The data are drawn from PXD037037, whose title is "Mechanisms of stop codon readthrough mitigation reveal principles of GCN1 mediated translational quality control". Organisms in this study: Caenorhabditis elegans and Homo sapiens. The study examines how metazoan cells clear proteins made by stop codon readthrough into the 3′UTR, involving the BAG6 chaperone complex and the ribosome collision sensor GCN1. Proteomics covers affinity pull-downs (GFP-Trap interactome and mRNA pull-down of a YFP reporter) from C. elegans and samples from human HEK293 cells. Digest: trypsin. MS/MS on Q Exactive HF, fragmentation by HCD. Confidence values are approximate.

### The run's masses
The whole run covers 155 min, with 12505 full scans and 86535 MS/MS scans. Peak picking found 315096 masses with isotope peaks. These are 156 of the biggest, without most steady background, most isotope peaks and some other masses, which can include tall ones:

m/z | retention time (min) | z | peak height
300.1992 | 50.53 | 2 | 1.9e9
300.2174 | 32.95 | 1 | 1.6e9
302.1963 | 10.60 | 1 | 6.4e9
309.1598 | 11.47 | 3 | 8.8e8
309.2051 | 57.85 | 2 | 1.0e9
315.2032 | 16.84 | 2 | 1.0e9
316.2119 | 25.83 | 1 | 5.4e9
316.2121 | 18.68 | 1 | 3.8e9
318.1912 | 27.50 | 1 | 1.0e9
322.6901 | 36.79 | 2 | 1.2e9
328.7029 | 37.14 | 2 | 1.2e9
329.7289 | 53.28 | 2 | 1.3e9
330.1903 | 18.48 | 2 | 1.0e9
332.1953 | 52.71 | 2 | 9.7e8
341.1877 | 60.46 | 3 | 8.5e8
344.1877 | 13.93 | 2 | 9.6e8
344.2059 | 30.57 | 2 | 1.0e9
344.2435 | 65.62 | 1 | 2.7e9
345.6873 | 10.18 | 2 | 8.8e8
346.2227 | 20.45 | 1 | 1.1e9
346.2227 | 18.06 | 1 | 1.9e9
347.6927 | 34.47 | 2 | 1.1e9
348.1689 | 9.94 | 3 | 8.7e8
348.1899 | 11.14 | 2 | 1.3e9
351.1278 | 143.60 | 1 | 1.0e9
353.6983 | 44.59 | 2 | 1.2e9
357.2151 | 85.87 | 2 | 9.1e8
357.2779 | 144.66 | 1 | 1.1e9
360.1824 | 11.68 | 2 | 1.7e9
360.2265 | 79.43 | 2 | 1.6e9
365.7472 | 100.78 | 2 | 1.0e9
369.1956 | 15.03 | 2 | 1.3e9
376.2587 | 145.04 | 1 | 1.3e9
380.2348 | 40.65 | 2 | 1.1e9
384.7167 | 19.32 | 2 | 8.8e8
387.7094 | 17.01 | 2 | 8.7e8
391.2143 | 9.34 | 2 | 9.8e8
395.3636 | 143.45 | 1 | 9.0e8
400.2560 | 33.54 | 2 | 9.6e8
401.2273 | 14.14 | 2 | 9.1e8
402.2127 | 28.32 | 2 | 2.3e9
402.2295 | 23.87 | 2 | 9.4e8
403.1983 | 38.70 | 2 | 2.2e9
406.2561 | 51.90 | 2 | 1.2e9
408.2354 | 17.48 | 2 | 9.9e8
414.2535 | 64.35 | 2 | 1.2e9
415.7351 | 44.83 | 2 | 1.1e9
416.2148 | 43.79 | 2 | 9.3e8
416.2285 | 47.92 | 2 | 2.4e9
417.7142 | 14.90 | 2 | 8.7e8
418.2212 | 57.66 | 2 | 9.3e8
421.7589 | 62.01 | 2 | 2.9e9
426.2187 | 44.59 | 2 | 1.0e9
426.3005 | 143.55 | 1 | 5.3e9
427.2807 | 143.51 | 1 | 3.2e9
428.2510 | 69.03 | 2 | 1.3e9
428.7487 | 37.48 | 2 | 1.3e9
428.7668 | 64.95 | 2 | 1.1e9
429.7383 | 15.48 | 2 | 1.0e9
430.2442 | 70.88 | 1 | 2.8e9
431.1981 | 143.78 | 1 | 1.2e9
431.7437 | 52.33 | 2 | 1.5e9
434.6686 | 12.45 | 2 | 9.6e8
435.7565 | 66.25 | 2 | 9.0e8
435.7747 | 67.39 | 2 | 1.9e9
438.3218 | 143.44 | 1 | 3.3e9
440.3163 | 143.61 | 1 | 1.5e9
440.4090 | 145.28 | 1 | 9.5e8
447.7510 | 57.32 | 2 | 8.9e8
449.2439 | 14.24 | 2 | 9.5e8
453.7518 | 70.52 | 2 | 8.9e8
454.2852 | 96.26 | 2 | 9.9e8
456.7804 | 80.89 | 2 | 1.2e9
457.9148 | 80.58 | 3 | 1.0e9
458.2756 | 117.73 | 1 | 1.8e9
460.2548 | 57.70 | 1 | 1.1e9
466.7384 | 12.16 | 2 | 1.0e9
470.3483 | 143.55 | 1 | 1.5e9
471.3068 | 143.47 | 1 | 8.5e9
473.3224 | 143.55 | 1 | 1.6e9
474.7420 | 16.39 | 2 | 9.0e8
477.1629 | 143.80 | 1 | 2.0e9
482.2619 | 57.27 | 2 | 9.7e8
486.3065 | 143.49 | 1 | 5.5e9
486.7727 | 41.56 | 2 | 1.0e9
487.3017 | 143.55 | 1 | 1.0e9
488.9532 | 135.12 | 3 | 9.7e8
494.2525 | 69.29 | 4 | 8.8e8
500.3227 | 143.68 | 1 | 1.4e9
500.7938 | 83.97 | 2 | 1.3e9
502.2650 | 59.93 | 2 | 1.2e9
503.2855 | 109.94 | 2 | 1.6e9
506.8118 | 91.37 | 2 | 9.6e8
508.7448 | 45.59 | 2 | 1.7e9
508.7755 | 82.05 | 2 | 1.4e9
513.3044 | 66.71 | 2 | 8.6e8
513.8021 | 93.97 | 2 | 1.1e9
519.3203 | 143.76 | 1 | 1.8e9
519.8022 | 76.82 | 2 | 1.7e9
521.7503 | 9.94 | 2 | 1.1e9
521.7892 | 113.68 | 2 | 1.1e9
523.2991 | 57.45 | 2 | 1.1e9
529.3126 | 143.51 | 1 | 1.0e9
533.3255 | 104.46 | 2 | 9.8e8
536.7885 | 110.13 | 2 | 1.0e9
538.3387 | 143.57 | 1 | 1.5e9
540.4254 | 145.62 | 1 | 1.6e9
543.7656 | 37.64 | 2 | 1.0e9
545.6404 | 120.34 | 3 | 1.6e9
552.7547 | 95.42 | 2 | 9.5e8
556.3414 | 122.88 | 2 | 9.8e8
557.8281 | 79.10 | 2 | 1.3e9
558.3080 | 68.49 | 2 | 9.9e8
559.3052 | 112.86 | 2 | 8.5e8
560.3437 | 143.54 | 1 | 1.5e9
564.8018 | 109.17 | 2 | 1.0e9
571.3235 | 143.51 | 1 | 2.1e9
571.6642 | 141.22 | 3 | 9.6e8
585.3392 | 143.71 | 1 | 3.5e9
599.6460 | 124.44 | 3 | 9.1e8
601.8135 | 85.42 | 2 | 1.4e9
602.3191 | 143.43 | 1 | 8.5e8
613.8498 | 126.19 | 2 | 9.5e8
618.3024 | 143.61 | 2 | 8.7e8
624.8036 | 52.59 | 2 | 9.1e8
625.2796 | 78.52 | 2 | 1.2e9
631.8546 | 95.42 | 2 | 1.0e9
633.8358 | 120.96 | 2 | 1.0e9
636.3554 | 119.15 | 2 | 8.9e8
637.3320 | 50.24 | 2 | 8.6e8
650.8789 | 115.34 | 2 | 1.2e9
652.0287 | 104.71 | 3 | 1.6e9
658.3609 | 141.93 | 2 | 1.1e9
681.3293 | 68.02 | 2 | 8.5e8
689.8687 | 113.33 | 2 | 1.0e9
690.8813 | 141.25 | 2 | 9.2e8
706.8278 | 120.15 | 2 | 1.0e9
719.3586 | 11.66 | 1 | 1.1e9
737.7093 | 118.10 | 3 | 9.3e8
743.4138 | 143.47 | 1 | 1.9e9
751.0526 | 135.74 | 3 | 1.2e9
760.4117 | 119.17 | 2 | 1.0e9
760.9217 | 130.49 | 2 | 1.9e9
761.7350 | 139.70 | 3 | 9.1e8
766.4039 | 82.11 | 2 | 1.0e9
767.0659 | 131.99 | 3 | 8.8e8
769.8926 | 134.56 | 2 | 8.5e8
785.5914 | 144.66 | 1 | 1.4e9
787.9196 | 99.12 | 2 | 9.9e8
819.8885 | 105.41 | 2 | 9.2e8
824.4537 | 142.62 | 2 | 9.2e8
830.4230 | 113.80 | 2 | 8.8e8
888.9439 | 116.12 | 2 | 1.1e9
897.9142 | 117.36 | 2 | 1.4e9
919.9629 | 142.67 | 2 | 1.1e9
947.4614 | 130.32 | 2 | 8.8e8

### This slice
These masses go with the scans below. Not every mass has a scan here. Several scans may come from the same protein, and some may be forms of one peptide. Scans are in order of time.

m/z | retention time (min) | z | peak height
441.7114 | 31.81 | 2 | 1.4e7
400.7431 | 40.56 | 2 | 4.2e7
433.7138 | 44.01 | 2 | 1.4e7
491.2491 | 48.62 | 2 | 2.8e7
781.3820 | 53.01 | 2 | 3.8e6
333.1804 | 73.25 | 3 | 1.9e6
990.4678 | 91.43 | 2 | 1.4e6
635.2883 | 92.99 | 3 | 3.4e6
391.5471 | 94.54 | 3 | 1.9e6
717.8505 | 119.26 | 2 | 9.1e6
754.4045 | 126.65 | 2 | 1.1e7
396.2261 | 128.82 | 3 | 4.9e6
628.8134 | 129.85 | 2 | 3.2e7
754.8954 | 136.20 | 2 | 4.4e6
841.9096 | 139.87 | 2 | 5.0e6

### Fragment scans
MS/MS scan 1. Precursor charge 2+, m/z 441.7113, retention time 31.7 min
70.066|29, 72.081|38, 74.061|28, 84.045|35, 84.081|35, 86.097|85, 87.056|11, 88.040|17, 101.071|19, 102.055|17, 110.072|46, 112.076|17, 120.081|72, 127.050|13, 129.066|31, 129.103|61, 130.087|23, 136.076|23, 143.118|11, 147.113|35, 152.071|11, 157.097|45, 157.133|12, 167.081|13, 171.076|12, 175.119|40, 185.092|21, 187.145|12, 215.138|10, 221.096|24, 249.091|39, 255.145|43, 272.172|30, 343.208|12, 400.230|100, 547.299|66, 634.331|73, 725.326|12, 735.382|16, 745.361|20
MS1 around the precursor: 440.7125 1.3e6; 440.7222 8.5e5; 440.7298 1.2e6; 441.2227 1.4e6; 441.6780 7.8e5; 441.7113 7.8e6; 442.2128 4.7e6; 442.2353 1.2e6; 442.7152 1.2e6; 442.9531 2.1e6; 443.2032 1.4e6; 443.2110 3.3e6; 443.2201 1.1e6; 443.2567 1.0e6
Best hit: M[Oxidation]TSFGAPR 99%
Protein: Protein unc-87 (unc-87, P37806)
Fragment ions:
70.066|29 = Imm-P, 72.081|38 = none, 74.061|28 = Imm-T, 84.045|35 = none, 84.081|35 = none, 86.097|85 = none, 87.056|11 = none, 88.040|17 = none, 101.071|19 = int(GA-CO), 102.055|17 = none, 110.072|46 = none, 112.076|17 = none, 120.081|72 = Imm-F, 127.050|13 = none, 129.066|31 = int(GA), 129.103|61 = none, 130.087|23 = none, 136.076|23 = none, 143.118|11 = none, 147.113|35 = none, 152.071|11 = none, 157.097|45 = none, 157.133|12 = none, 167.081|13 = none, 171.076|12 = none, 175.119|40 = y1+, 185.092|21 = b2-CH4SO+, 187.145|12 = none, 215.138|10 = none, 221.096|24 = a2+, 249.091|39 = b2+, 255.145|43 = y2-NH3+, 272.172|30 = y2+, 343.208|12 = y3+, 400.230|100 = y4+, 547.299|66 = y5+, 634.331|73 = y6+, 725.326|12 = none, 735.382|16 = y7+, 745.361|20 = none

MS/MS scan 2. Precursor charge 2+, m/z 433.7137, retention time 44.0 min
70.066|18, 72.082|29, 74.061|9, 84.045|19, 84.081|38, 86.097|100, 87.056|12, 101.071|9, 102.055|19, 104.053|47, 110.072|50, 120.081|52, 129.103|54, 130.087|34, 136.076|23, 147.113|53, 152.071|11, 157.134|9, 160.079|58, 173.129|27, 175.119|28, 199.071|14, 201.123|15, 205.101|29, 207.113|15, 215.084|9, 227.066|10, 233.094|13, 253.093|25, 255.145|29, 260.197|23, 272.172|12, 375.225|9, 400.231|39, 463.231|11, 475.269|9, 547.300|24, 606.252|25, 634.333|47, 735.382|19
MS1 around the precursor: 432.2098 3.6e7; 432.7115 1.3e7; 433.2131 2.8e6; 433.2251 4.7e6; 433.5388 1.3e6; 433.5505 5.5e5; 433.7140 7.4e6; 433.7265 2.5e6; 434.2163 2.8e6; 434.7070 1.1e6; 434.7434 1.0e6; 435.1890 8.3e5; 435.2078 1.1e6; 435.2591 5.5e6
Against scan 1, this peptide measures about 16.00 Da lighter. Recurring here: that scan's y1+, y2+, y4+, y5+, y6+ and y7+. Moved by the same mass: that scan's b2+ to 233.094.
Best hit: MTSFGAPR 99%
Protein: Protein unc-87 (unc-87, P37806)
Fragment ions:
70.066|18 = Imm-P, 72.082|29 = none, 74.061|9 = Imm-T, 84.045|19 = none, 84.081|38 = none, 86.097|100 = none, 87.056|12 = none, 101.071|9 = none, 102.055|19 = none, 104.053|47 = Imm-M, 110.072|50 = none, 120.081|52 = Imm-F, 129.103|54 = none, 130.087|34 = none, 136.076|23 = none, 147.113|53 = none, 152.071|11 = none, 157.134|9 = none, 160.079|58 = none, 173.129|27 = none, 175.119|28 = y1+, 199.071|14 = none, 201.123|15 = none, 205.101|29 = a2+, 207.113|15 = none, 215.084|9 = b2-H2O+, 227.066|10 = none, 233.094|13 = b2+, 253.093|25 = none, 255.145|29 = y2-NH3+, 260.197|23 = none, 272.172|12 = y2+, 375.225|9 = none, 400.231|39 = y4+, 463.231|11 = none, 475.269|9 = none, 547.300|24 = y5+, 606.252|25 = none, 634.333|47 = y6+, 735.382|19 = y7+

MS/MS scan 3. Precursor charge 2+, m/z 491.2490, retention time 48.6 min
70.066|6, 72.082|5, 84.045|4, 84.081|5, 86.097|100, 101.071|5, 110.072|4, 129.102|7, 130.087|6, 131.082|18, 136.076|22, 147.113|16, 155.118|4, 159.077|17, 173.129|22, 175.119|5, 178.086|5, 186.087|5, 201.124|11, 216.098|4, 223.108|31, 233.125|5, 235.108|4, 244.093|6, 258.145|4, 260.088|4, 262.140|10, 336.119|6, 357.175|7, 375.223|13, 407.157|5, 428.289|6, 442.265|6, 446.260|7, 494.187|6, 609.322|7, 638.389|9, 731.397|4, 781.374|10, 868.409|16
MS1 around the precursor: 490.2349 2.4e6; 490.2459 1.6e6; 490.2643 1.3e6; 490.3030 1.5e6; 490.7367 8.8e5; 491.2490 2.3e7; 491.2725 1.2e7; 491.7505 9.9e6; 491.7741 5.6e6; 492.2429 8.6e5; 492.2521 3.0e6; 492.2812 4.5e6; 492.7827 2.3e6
Best hit: LSGDYALDK 99%
Protein: Chitin-binding type-2 domain-containing protein (C39D10.7, Q18529)
Fragment ions:
70.066|6 = none, 72.082|5 = none, 84.045|4 = none, 84.081|5 = Imm-K-NH3, 86.097|100 = Imm-L/I, 101.071|5 = none, 110.072|4 = none, 129.102|7 = y1-H2O+, 130.087|6 = y1-NH3+, 131.082|18 = none, 136.076|22 = Imm-Y, 147.113|16 = y1+, 155.118|4 = none, 159.077|17 = none, 173.129|22 = a2+, 175.119|5 = none, 178.086|5 = none, 186.087|5 = none, 201.124|11 = b2+, 216.098|4 = none, 223.108|31 = none, 233.125|5 = none, 235.108|4 = int(YA), 244.093|6 = none, 258.145|4 = b3+, 260.088|4 = int(SGD), 262.140|10 = y2+, 336.119|6 = int(GDY), 357.175|7 = none, 375.223|13 = y3+, 407.157|5 = int(GDYA), 428.289|6 = none, 442.265|6 = none, 446.260|7 = y4+, 494.187|6 = none, 609.322|7 = y5+, 638.389|9 = none, 731.397|4 = none, 781.374|10 = y7+, 868.409|16 = y8+

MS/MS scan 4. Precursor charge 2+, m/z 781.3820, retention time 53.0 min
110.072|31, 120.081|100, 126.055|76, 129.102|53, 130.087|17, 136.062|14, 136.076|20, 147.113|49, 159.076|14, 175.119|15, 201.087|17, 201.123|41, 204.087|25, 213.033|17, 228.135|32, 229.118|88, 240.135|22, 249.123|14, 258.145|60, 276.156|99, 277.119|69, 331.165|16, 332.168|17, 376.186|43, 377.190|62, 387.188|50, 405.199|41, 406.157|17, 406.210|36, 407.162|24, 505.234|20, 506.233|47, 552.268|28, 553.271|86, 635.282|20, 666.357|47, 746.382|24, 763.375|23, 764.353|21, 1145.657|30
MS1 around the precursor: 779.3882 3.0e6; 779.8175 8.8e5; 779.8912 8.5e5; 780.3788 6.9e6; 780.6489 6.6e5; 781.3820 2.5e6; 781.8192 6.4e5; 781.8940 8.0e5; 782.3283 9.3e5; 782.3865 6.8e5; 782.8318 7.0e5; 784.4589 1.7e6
Best hit: unknown

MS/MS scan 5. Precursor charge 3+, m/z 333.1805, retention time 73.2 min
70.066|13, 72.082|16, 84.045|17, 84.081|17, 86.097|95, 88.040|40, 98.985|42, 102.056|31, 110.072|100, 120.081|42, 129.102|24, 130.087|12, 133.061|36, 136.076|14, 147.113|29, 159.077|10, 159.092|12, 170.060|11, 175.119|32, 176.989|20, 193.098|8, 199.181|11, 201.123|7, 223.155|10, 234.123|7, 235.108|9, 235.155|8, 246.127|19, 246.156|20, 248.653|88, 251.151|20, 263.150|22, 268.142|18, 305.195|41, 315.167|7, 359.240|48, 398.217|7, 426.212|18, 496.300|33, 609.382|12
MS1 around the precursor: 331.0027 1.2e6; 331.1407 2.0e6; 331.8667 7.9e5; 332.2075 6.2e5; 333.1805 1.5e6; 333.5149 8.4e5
Best hit: DC[Carbamidomethyl]LLHLAR 99%
Protein: Intermediate filament protein ifp-1 (ifp-1, Q09501)
Fragment ions:
70.066|13 = none, 72.082|16 = none, 84.045|17 = none, 84.081|17 = none, 86.097|95 = Imm-L/I, 88.040|40 = a1+, 98.985|42 = none, 102.056|31 = none, 110.072|100 = Imm-H, 120.081|42 = none, 129.102|24 = none, 130.087|12 = none, 133.061|36 = none, 136.076|14 = none, 147.113|29 = none, 159.077|10 = none, 159.092|12 = none, 170.060|11 = none, 175.119|32 = y1+, 176.989|20 = none, 193.098|8 = none, 199.181|11 = none, 201.123|7 = none, 223.155|10 = int(LH-CO), 234.123|7 = none, 235.108|9 = none, 235.155|8 = none, 246.127|19 = none, 246.156|20 = y2+, 248.653|88 = y4++, 251.151|20 = int(LH), 263.150|22 = none, 268.142|18 = none, 305.195|41 = y5++, 315.167|7 = none, 359.240|48 = y3+, 398.217|7 = none, 426.212|18 = none, 496.300|33 = y4+, 609.382|12 = y5+

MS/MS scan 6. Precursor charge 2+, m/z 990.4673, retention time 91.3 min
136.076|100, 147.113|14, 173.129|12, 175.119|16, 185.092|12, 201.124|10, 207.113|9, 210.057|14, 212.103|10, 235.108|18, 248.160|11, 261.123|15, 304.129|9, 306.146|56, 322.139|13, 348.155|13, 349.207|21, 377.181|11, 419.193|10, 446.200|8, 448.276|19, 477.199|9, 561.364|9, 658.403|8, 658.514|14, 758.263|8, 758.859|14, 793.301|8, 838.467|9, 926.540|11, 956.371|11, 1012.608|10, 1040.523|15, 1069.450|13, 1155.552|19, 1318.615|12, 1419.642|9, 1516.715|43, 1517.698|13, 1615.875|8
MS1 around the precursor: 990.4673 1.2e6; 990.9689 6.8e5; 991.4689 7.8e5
Best hit: AAYASPTYDSDNYIVTTK 99%
Protein: Chitin-binding type-2 domain-containing protein (C39D10.7, Q18529)
Fragment ions:
136.076|100 = Imm-Y, 147.113|14 = y1+, 173.129|12 = int(VT-CO), 175.119|16 = none, 185.092|12 = int(SP), 201.124|10 = int(VT), 207.113|9 = int(AY-CO), 210.057|14 = none, 212.103|10 = none, 235.108|18 = int(AY), 248.160|11 = y2+, 261.123|15 = none, 304.129|9 = int(YAS-H2O), 306.146|56 = b3+, 322.139|13 = int(YAS), 348.155|13 = none, 349.207|21 = y3+, 377.181|11 = b4+, 419.193|10 = int(YASP), 446.200|8 = b5-H2O+, 448.276|19 = y4+, 477.199|9 = int(PTYD), 561.364|9 = y5+, 658.403|8 = none, 658.514|14 = none, 758.263|8 = none, 758.859|14 = y13++, 793.301|8 = none, 838.467|9 = y7+, 926.540|11 = none, 956.371|11 = none, 1012.608|10 = none, 1040.523|15 = y9+, 1069.450|13 = none, 1155.552|19 = y10+, 1318.615|12 = y11+, 1419.642|9 = none, 1516.715|43 = y13+, 1517.698|13 = none, 1615.875|8 = none

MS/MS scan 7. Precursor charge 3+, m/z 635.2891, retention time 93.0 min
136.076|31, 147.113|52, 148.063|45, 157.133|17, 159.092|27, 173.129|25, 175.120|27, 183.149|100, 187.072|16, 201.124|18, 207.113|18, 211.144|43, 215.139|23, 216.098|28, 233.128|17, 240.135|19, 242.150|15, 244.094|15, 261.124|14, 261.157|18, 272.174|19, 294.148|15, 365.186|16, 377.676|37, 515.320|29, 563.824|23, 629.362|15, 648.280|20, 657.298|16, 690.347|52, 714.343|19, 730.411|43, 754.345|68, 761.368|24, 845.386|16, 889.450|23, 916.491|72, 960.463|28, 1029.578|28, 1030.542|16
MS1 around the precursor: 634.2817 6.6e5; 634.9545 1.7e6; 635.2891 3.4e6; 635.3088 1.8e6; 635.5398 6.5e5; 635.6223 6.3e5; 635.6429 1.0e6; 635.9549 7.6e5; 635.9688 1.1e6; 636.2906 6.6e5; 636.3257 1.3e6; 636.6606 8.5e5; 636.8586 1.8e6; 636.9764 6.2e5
Best hit: NTTFEAEGGELPYEAM[Oxidation]K via the M+1 peak 90%
Protein: Protein unc-87 (unc-87, P37806)
Fragment ions:
136.076|31 = Imm-Y, 147.113|52 = y1+, 148.063|45 = none, 157.133|17 = none, 159.092|27 = none, 173.129|25 = none, 175.120|27 = none, 183.149|100 = none, 187.072|16 = none, 201.124|18 = none, 207.113|18 = none, 211.144|43 = none, 215.139|23 = none, 216.098|28 = b2+, 233.128|17 = none, 240.135|19 = none, 242.150|15 = none, 244.094|15 = int(EGG), 261.124|14 = none, 261.157|18 = none, 272.174|19 = none, 294.148|15 = y2+, 365.186|16 = y3+, 377.676|37 = y6++, 515.320|29 = none, 563.824|23 = none, 629.362|15 = none, 648.280|20 = none, 657.298|16 = y5+, 690.347|52 = y6-CH4SO+, 714.343|19 = none, 730.411|43 = none, 754.345|68 = y6+, 761.368|24 = none, 845.386|16 = none, 889.450|23 = none, 916.491|72 = none, 960.463|28 = none, 1029.578|28 = none, 1030.542|16 = none

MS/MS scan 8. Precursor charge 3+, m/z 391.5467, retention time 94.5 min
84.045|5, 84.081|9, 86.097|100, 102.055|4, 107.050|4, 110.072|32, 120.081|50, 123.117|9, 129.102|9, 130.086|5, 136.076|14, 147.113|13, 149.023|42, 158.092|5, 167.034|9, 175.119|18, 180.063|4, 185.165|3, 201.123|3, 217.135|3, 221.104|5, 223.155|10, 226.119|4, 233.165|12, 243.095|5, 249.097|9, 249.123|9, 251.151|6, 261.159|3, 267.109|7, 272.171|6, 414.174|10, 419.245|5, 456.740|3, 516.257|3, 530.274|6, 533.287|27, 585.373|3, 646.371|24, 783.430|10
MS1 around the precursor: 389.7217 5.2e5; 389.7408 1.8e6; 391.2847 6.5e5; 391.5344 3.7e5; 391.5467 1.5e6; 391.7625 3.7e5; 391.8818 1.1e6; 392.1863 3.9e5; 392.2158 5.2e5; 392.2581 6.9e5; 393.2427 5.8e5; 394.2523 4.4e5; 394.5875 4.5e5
Best hit: IFEHINLMR 99%
Protein: Intermediate filament protein ifp-1 (ifp-1, Q09501)
Fragment ions:
84.045|5 = Imm-E-H2O, 84.081|9 = none, 86.097|100 = Imm-L/I, 102.055|4 = Imm-E, 107.050|4 = none, 110.072|32 = Imm-H, 120.081|50 = Imm-F, 123.117|9 = none, 129.102|9 = none, 130.086|5 = none, 136.076|14 = none, 147.113|13 = none, 149.023|42 = none, 158.092|5 = y1-NH3+, 167.034|9 = none, 175.119|18 = y1+, 180.063|4 = none, 185.165|3 = none, 201.123|3 = none, 217.135|3 = none, 221.104|5 = none, 223.155|10 = int(HI-CO), 226.119|4 = none, 233.165|12 = a2+, 243.095|5 = none, 249.097|9 = int(EH-H2O), 249.123|9 = none, 251.151|6 = int(HI), 261.159|3 = b2+, 267.109|7 = int(EH), 272.171|6 = none, 414.174|10 = int(FEH), 419.245|5 = y3+, 456.740|3 = y7++, 516.257|3 = y4-NH3+, 530.274|6 = y8++, 533.287|27 = y4+, 585.373|3 = none, 646.371|24 = y5+, 783.430|10 = y6+

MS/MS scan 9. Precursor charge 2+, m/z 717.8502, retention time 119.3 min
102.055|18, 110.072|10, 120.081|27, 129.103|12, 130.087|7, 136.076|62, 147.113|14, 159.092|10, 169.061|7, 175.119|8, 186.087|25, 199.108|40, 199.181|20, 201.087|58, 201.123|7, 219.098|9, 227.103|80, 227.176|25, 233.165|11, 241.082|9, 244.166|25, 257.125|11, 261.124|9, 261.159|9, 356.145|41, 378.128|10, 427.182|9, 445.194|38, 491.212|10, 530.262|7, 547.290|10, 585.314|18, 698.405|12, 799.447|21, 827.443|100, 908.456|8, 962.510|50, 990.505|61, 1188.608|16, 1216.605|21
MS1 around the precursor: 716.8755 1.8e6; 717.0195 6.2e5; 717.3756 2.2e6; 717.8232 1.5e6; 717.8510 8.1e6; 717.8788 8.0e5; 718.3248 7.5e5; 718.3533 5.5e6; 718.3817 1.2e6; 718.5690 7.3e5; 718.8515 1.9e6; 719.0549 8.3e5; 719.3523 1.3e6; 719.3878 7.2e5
Best hit: RIWELEYPEEA 99%
Protein: Protein unc-87 (unc-87, P37806)
Fragment ions:
102.055|18 = Imm-E, 110.072|10 = none, 120.081|27 = none, 129.103|12 = none, 130.087|7 = none, 136.076|62 = Imm-Y, 147.113|14 = none, 159.092|10 = Imm-W, 169.061|7 = none, 175.119|8 = none, 186.087|25 = none, 199.108|40 = int(PE-CO), 199.181|20 = none, 201.087|58 = y2-H2O+, 201.123|7 = none, 219.098|9 = y2+, 227.103|80 = int(PE), 227.176|25 = none, 233.165|11 = none, 241.082|9 = none, 244.166|25 = none, 257.125|11 = none, 261.124|9 = int(YP), 261.159|9 = none, 356.145|41 = int(PEE), 378.128|10 = none, 427.182|9 = y4-H2O+, 445.194|38 = y4+, 491.212|10 = none, 530.262|7 = none, 547.290|10 = none, 585.314|18 = b4+, 698.405|12 = b5+, 799.447|21 = a6+, 827.443|100 = b6+, 908.456|8 = none, 962.510|50 = a7+, 990.505|61 = b7+, 1188.608|16 = a9+, 1216.605|21 = b9+

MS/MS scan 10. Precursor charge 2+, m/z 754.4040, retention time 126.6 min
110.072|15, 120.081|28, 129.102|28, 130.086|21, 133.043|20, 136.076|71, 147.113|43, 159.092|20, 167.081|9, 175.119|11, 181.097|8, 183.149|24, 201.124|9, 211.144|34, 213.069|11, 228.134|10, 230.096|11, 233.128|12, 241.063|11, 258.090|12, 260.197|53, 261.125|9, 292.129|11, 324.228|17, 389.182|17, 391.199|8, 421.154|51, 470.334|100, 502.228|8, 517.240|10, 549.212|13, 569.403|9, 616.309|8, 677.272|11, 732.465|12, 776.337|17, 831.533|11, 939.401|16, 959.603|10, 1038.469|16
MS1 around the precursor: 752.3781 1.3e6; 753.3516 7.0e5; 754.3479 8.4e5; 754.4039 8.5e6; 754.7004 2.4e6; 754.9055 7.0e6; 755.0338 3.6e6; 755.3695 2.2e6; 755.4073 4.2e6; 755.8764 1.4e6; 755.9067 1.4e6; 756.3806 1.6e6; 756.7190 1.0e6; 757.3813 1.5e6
Best hit: C[Carbamidomethyl]PYQQVYVPILK 98%
Protein: Chitin-binding type-2 domain-containing protein (C39D10.7, Q18529)
Fragment ions:
110.072|15 = none, 120.081|28 = none, 129.102|28 = y1-H2O+, 130.086|21 = y1-NH3+, 133.043|20 = a1+, 136.076|71 = Imm-Y, 147.113|43 = y1+, 159.092|20 = none, 167.081|9 = none, 175.119|11 = none, 181.097|8 = none, 183.149|24 = int(PI-CO), 201.124|9 = none, 211.144|34 = int(PI), 213.069|11 = none, 228.134|10 = int(QV), 230.096|11 = a2+, 233.128|12 = int(PY-CO), 241.063|11 = none, 258.090|12 = b2+, 260.197|53 = y2+, 261.125|9 = int(PY), 292.129|11 = int(YQ), 324.228|17 = int(PIL), 389.182|17 = int(PYQ), 391.199|8 = int(QVY), 421.154|51 = b3+, 470.334|100 = y4+, 502.228|8 = none, 517.240|10 = int(PYQQ), 549.212|13 = b4+, 569.403|9 = y5+, 616.309|8 = int(PYQQV), 677.272|11 = b5+, 732.465|12 = y6+, 776.337|17 = b6+, 831.533|11 = y7+, 939.401|16 = b7+, 959.603|10 = none, 1038.469|16 = b8+

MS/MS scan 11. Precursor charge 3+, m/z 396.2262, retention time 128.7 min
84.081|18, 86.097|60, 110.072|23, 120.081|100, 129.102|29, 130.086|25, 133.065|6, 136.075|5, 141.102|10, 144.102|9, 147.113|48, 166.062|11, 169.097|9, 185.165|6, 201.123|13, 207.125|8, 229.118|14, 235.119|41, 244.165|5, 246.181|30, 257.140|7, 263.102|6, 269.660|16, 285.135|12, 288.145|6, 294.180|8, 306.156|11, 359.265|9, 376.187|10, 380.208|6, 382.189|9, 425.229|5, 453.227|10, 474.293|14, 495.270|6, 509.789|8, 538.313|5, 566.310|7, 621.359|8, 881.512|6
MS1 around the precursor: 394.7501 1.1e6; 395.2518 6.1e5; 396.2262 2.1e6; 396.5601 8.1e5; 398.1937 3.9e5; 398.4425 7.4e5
Best hit: APHFLFDIVK 99%
Protein: Phenazine biosynthesis-like domain-containing protein (CELE_T04A11.1, G5EG50)
Fragment ions:
84.081|18 = Imm-K-NH3, 86.097|60 = Imm-L/I, 110.072|23 = Imm-H, 120.081|100 = Imm-F, 129.102|29 = y1-H2O+, 130.086|25 = y1-NH3+, 133.065|6 = none, 136.075|5 = none, 141.102|10 = a2+, 144.102|9 = none, 147.113|48 = y1+, 166.062|11 = none, 169.097|9 = b2+, 185.165|6 = none, 201.123|13 = int(DI-CO), 207.125|8 = int(PH-CO), 229.118|14 = int(DI), 235.119|41 = int(PH), 244.165|5 = none, 246.181|30 = y2+, 257.140|7 = int(HF-CO), 263.102|6 = int(FD), 269.660|16 = none, 285.135|12 = int(HF), 288.145|6 = b3-H2O+, 294.180|8 = none, 306.156|11 = b3+, 359.265|9 = y3+, 376.187|10 = int(LFD), 380.208|6 = none, 382.189|9 = int(PHF), 425.229|5 = a4+, 453.227|10 = b4+, 474.293|14 = y4+, 495.270|6 = int(PHFL), 509.789|8 = y8++, 538.313|5 = a5+, 566.310|7 = b5+, 621.359|8 = y5+, 881.512|6 = y7+

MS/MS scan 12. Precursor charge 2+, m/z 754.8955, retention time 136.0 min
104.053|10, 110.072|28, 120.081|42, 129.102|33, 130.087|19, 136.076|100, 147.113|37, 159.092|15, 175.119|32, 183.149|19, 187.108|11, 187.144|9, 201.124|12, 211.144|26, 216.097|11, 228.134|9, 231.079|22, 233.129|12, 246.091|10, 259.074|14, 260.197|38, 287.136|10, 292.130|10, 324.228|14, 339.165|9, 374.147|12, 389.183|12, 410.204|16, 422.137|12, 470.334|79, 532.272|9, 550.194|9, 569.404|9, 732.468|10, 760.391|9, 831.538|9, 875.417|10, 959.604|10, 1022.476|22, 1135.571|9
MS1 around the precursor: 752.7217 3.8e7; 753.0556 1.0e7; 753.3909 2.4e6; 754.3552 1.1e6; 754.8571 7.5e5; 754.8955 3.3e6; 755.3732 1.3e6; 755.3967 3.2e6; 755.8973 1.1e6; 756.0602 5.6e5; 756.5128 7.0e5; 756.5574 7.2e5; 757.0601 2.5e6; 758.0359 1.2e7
Best hit: unassigned

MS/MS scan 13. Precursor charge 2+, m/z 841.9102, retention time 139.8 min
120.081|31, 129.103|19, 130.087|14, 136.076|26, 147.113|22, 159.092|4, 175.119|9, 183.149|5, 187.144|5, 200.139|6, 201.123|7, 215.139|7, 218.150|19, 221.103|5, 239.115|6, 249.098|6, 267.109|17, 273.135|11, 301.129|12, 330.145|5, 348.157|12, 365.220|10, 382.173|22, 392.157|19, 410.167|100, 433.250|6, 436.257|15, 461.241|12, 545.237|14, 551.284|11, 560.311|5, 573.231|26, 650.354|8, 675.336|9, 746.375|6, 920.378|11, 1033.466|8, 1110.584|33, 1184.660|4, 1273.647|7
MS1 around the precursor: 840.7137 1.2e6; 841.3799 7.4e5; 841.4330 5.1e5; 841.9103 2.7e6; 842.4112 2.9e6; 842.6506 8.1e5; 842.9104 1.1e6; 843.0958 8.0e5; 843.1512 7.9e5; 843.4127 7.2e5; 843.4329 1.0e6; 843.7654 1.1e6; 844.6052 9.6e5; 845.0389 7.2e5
Best hit: [Acetyl]-TEHYPSYIVDAFAK 99%
Protein: Phenazine biosynthesis-like domain-containing protein (CELE_T04A11.1, G5EG50)
Fragment ions:
120.081|31 = Imm-F, 129.103|19 = y1-H2O+, 130.087|14 = y1-NH3+, 136.076|26 = Imm-Y, 147.113|22 = y1+, 159.092|4 = none, 175.119|9 = none, 183.149|5 = none, 187.144|5 = none, 200.139|6 = y2-H2O+, 201.123|7 = y2-NH3+, 215.139|7 = none, 218.150|19 = y2+, 221.103|5 = none, 239.115|6 = int(EH-CO), 249.098|6 = int(EH-H2O), 267.109|17 = int(EH), 273.135|11 = int(HY-CO), 301.129|12 = int(HY), 330.145|5 = int(YPS-H2O), 348.157|12 = int(YPS), 365.220|10 = y3+, 382.173|22 = a3+, 392.157|19 = b3-H2O+, 410.167|100 = b3+, 433.250|6 = none, 436.257|15 = y4+, 461.241|12 = int(PSYI), 545.237|14 = a4+, 551.284|11 = y5+, 560.311|5 = int(PSYIV), 573.231|26 = b4+, 650.354|8 = y6+, 675.336|9 = int(PSYIVD), 746.375|6 = none, 920.378|11 = b7+, 1033.466|8 = b8+, 1110.584|33 = y10+, 1184.660|4 = none, 1273.647|7 = y11+

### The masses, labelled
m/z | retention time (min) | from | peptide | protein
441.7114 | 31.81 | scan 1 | M[Oxidation]TSFGAPR | unc-87
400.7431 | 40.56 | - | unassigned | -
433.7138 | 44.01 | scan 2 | MTSFGAPR | unc-87
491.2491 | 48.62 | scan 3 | LSGDYALDK | C39D10.7
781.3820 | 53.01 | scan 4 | unassigned | -
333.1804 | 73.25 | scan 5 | DC[Carbamidomethyl]LLHLAR | ifp-1
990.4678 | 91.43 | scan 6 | AAYASPTYDSDNYIVTTK | C39D10.7
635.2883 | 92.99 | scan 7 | NTTFEAEGGELPYEAM[Oxidation]K via the M+1 peak | unc-87
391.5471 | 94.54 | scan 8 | IFEHINLMR | ifp-1
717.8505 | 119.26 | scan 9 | RIWELEYPEEA | unc-87
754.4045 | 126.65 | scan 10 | C[Carbamidomethyl]PYQQVYVPILK | C39D10.7
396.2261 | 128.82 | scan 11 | APHFLFDIVK | Phenazine biosynthesis-like domain-containing protein (G5EG50)
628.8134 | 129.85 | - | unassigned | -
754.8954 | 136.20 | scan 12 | unassigned | -
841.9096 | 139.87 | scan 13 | [Acetyl]-TEHYPSYIVDAFAK | Phenazine biosynthesis-like domain-containing protein (G5EG50)

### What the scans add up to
- Scans 1, 2, 7 and 9: 3 peptides of Protein unc-87 (unc-87, P37806). These scans cover residues 495-511, 532-539 and 548-558 of its 565 residues.
- Scans 3, 6 and 10: 3 peptides of Chitin-binding type-2 domain-containing protein (C39D10.7, Q18529). These scans cover residues 102-110, 130-141 and 161-178 of its 1171 residues.
- Scans 5 and 8: 2 peptides of Intermediate filament protein ifp-1 (ifp-1, Q09501). These scans cover residues 8-15 and 161-169 of its 776 residues.
- Scans 11 and 13: 2 peptides of Phenazine biosynthesis-like domain-containing protein (CELE_T04A11.1, G5EG50). These scans cover residues 2-15 and 151-160 of its 321 residues.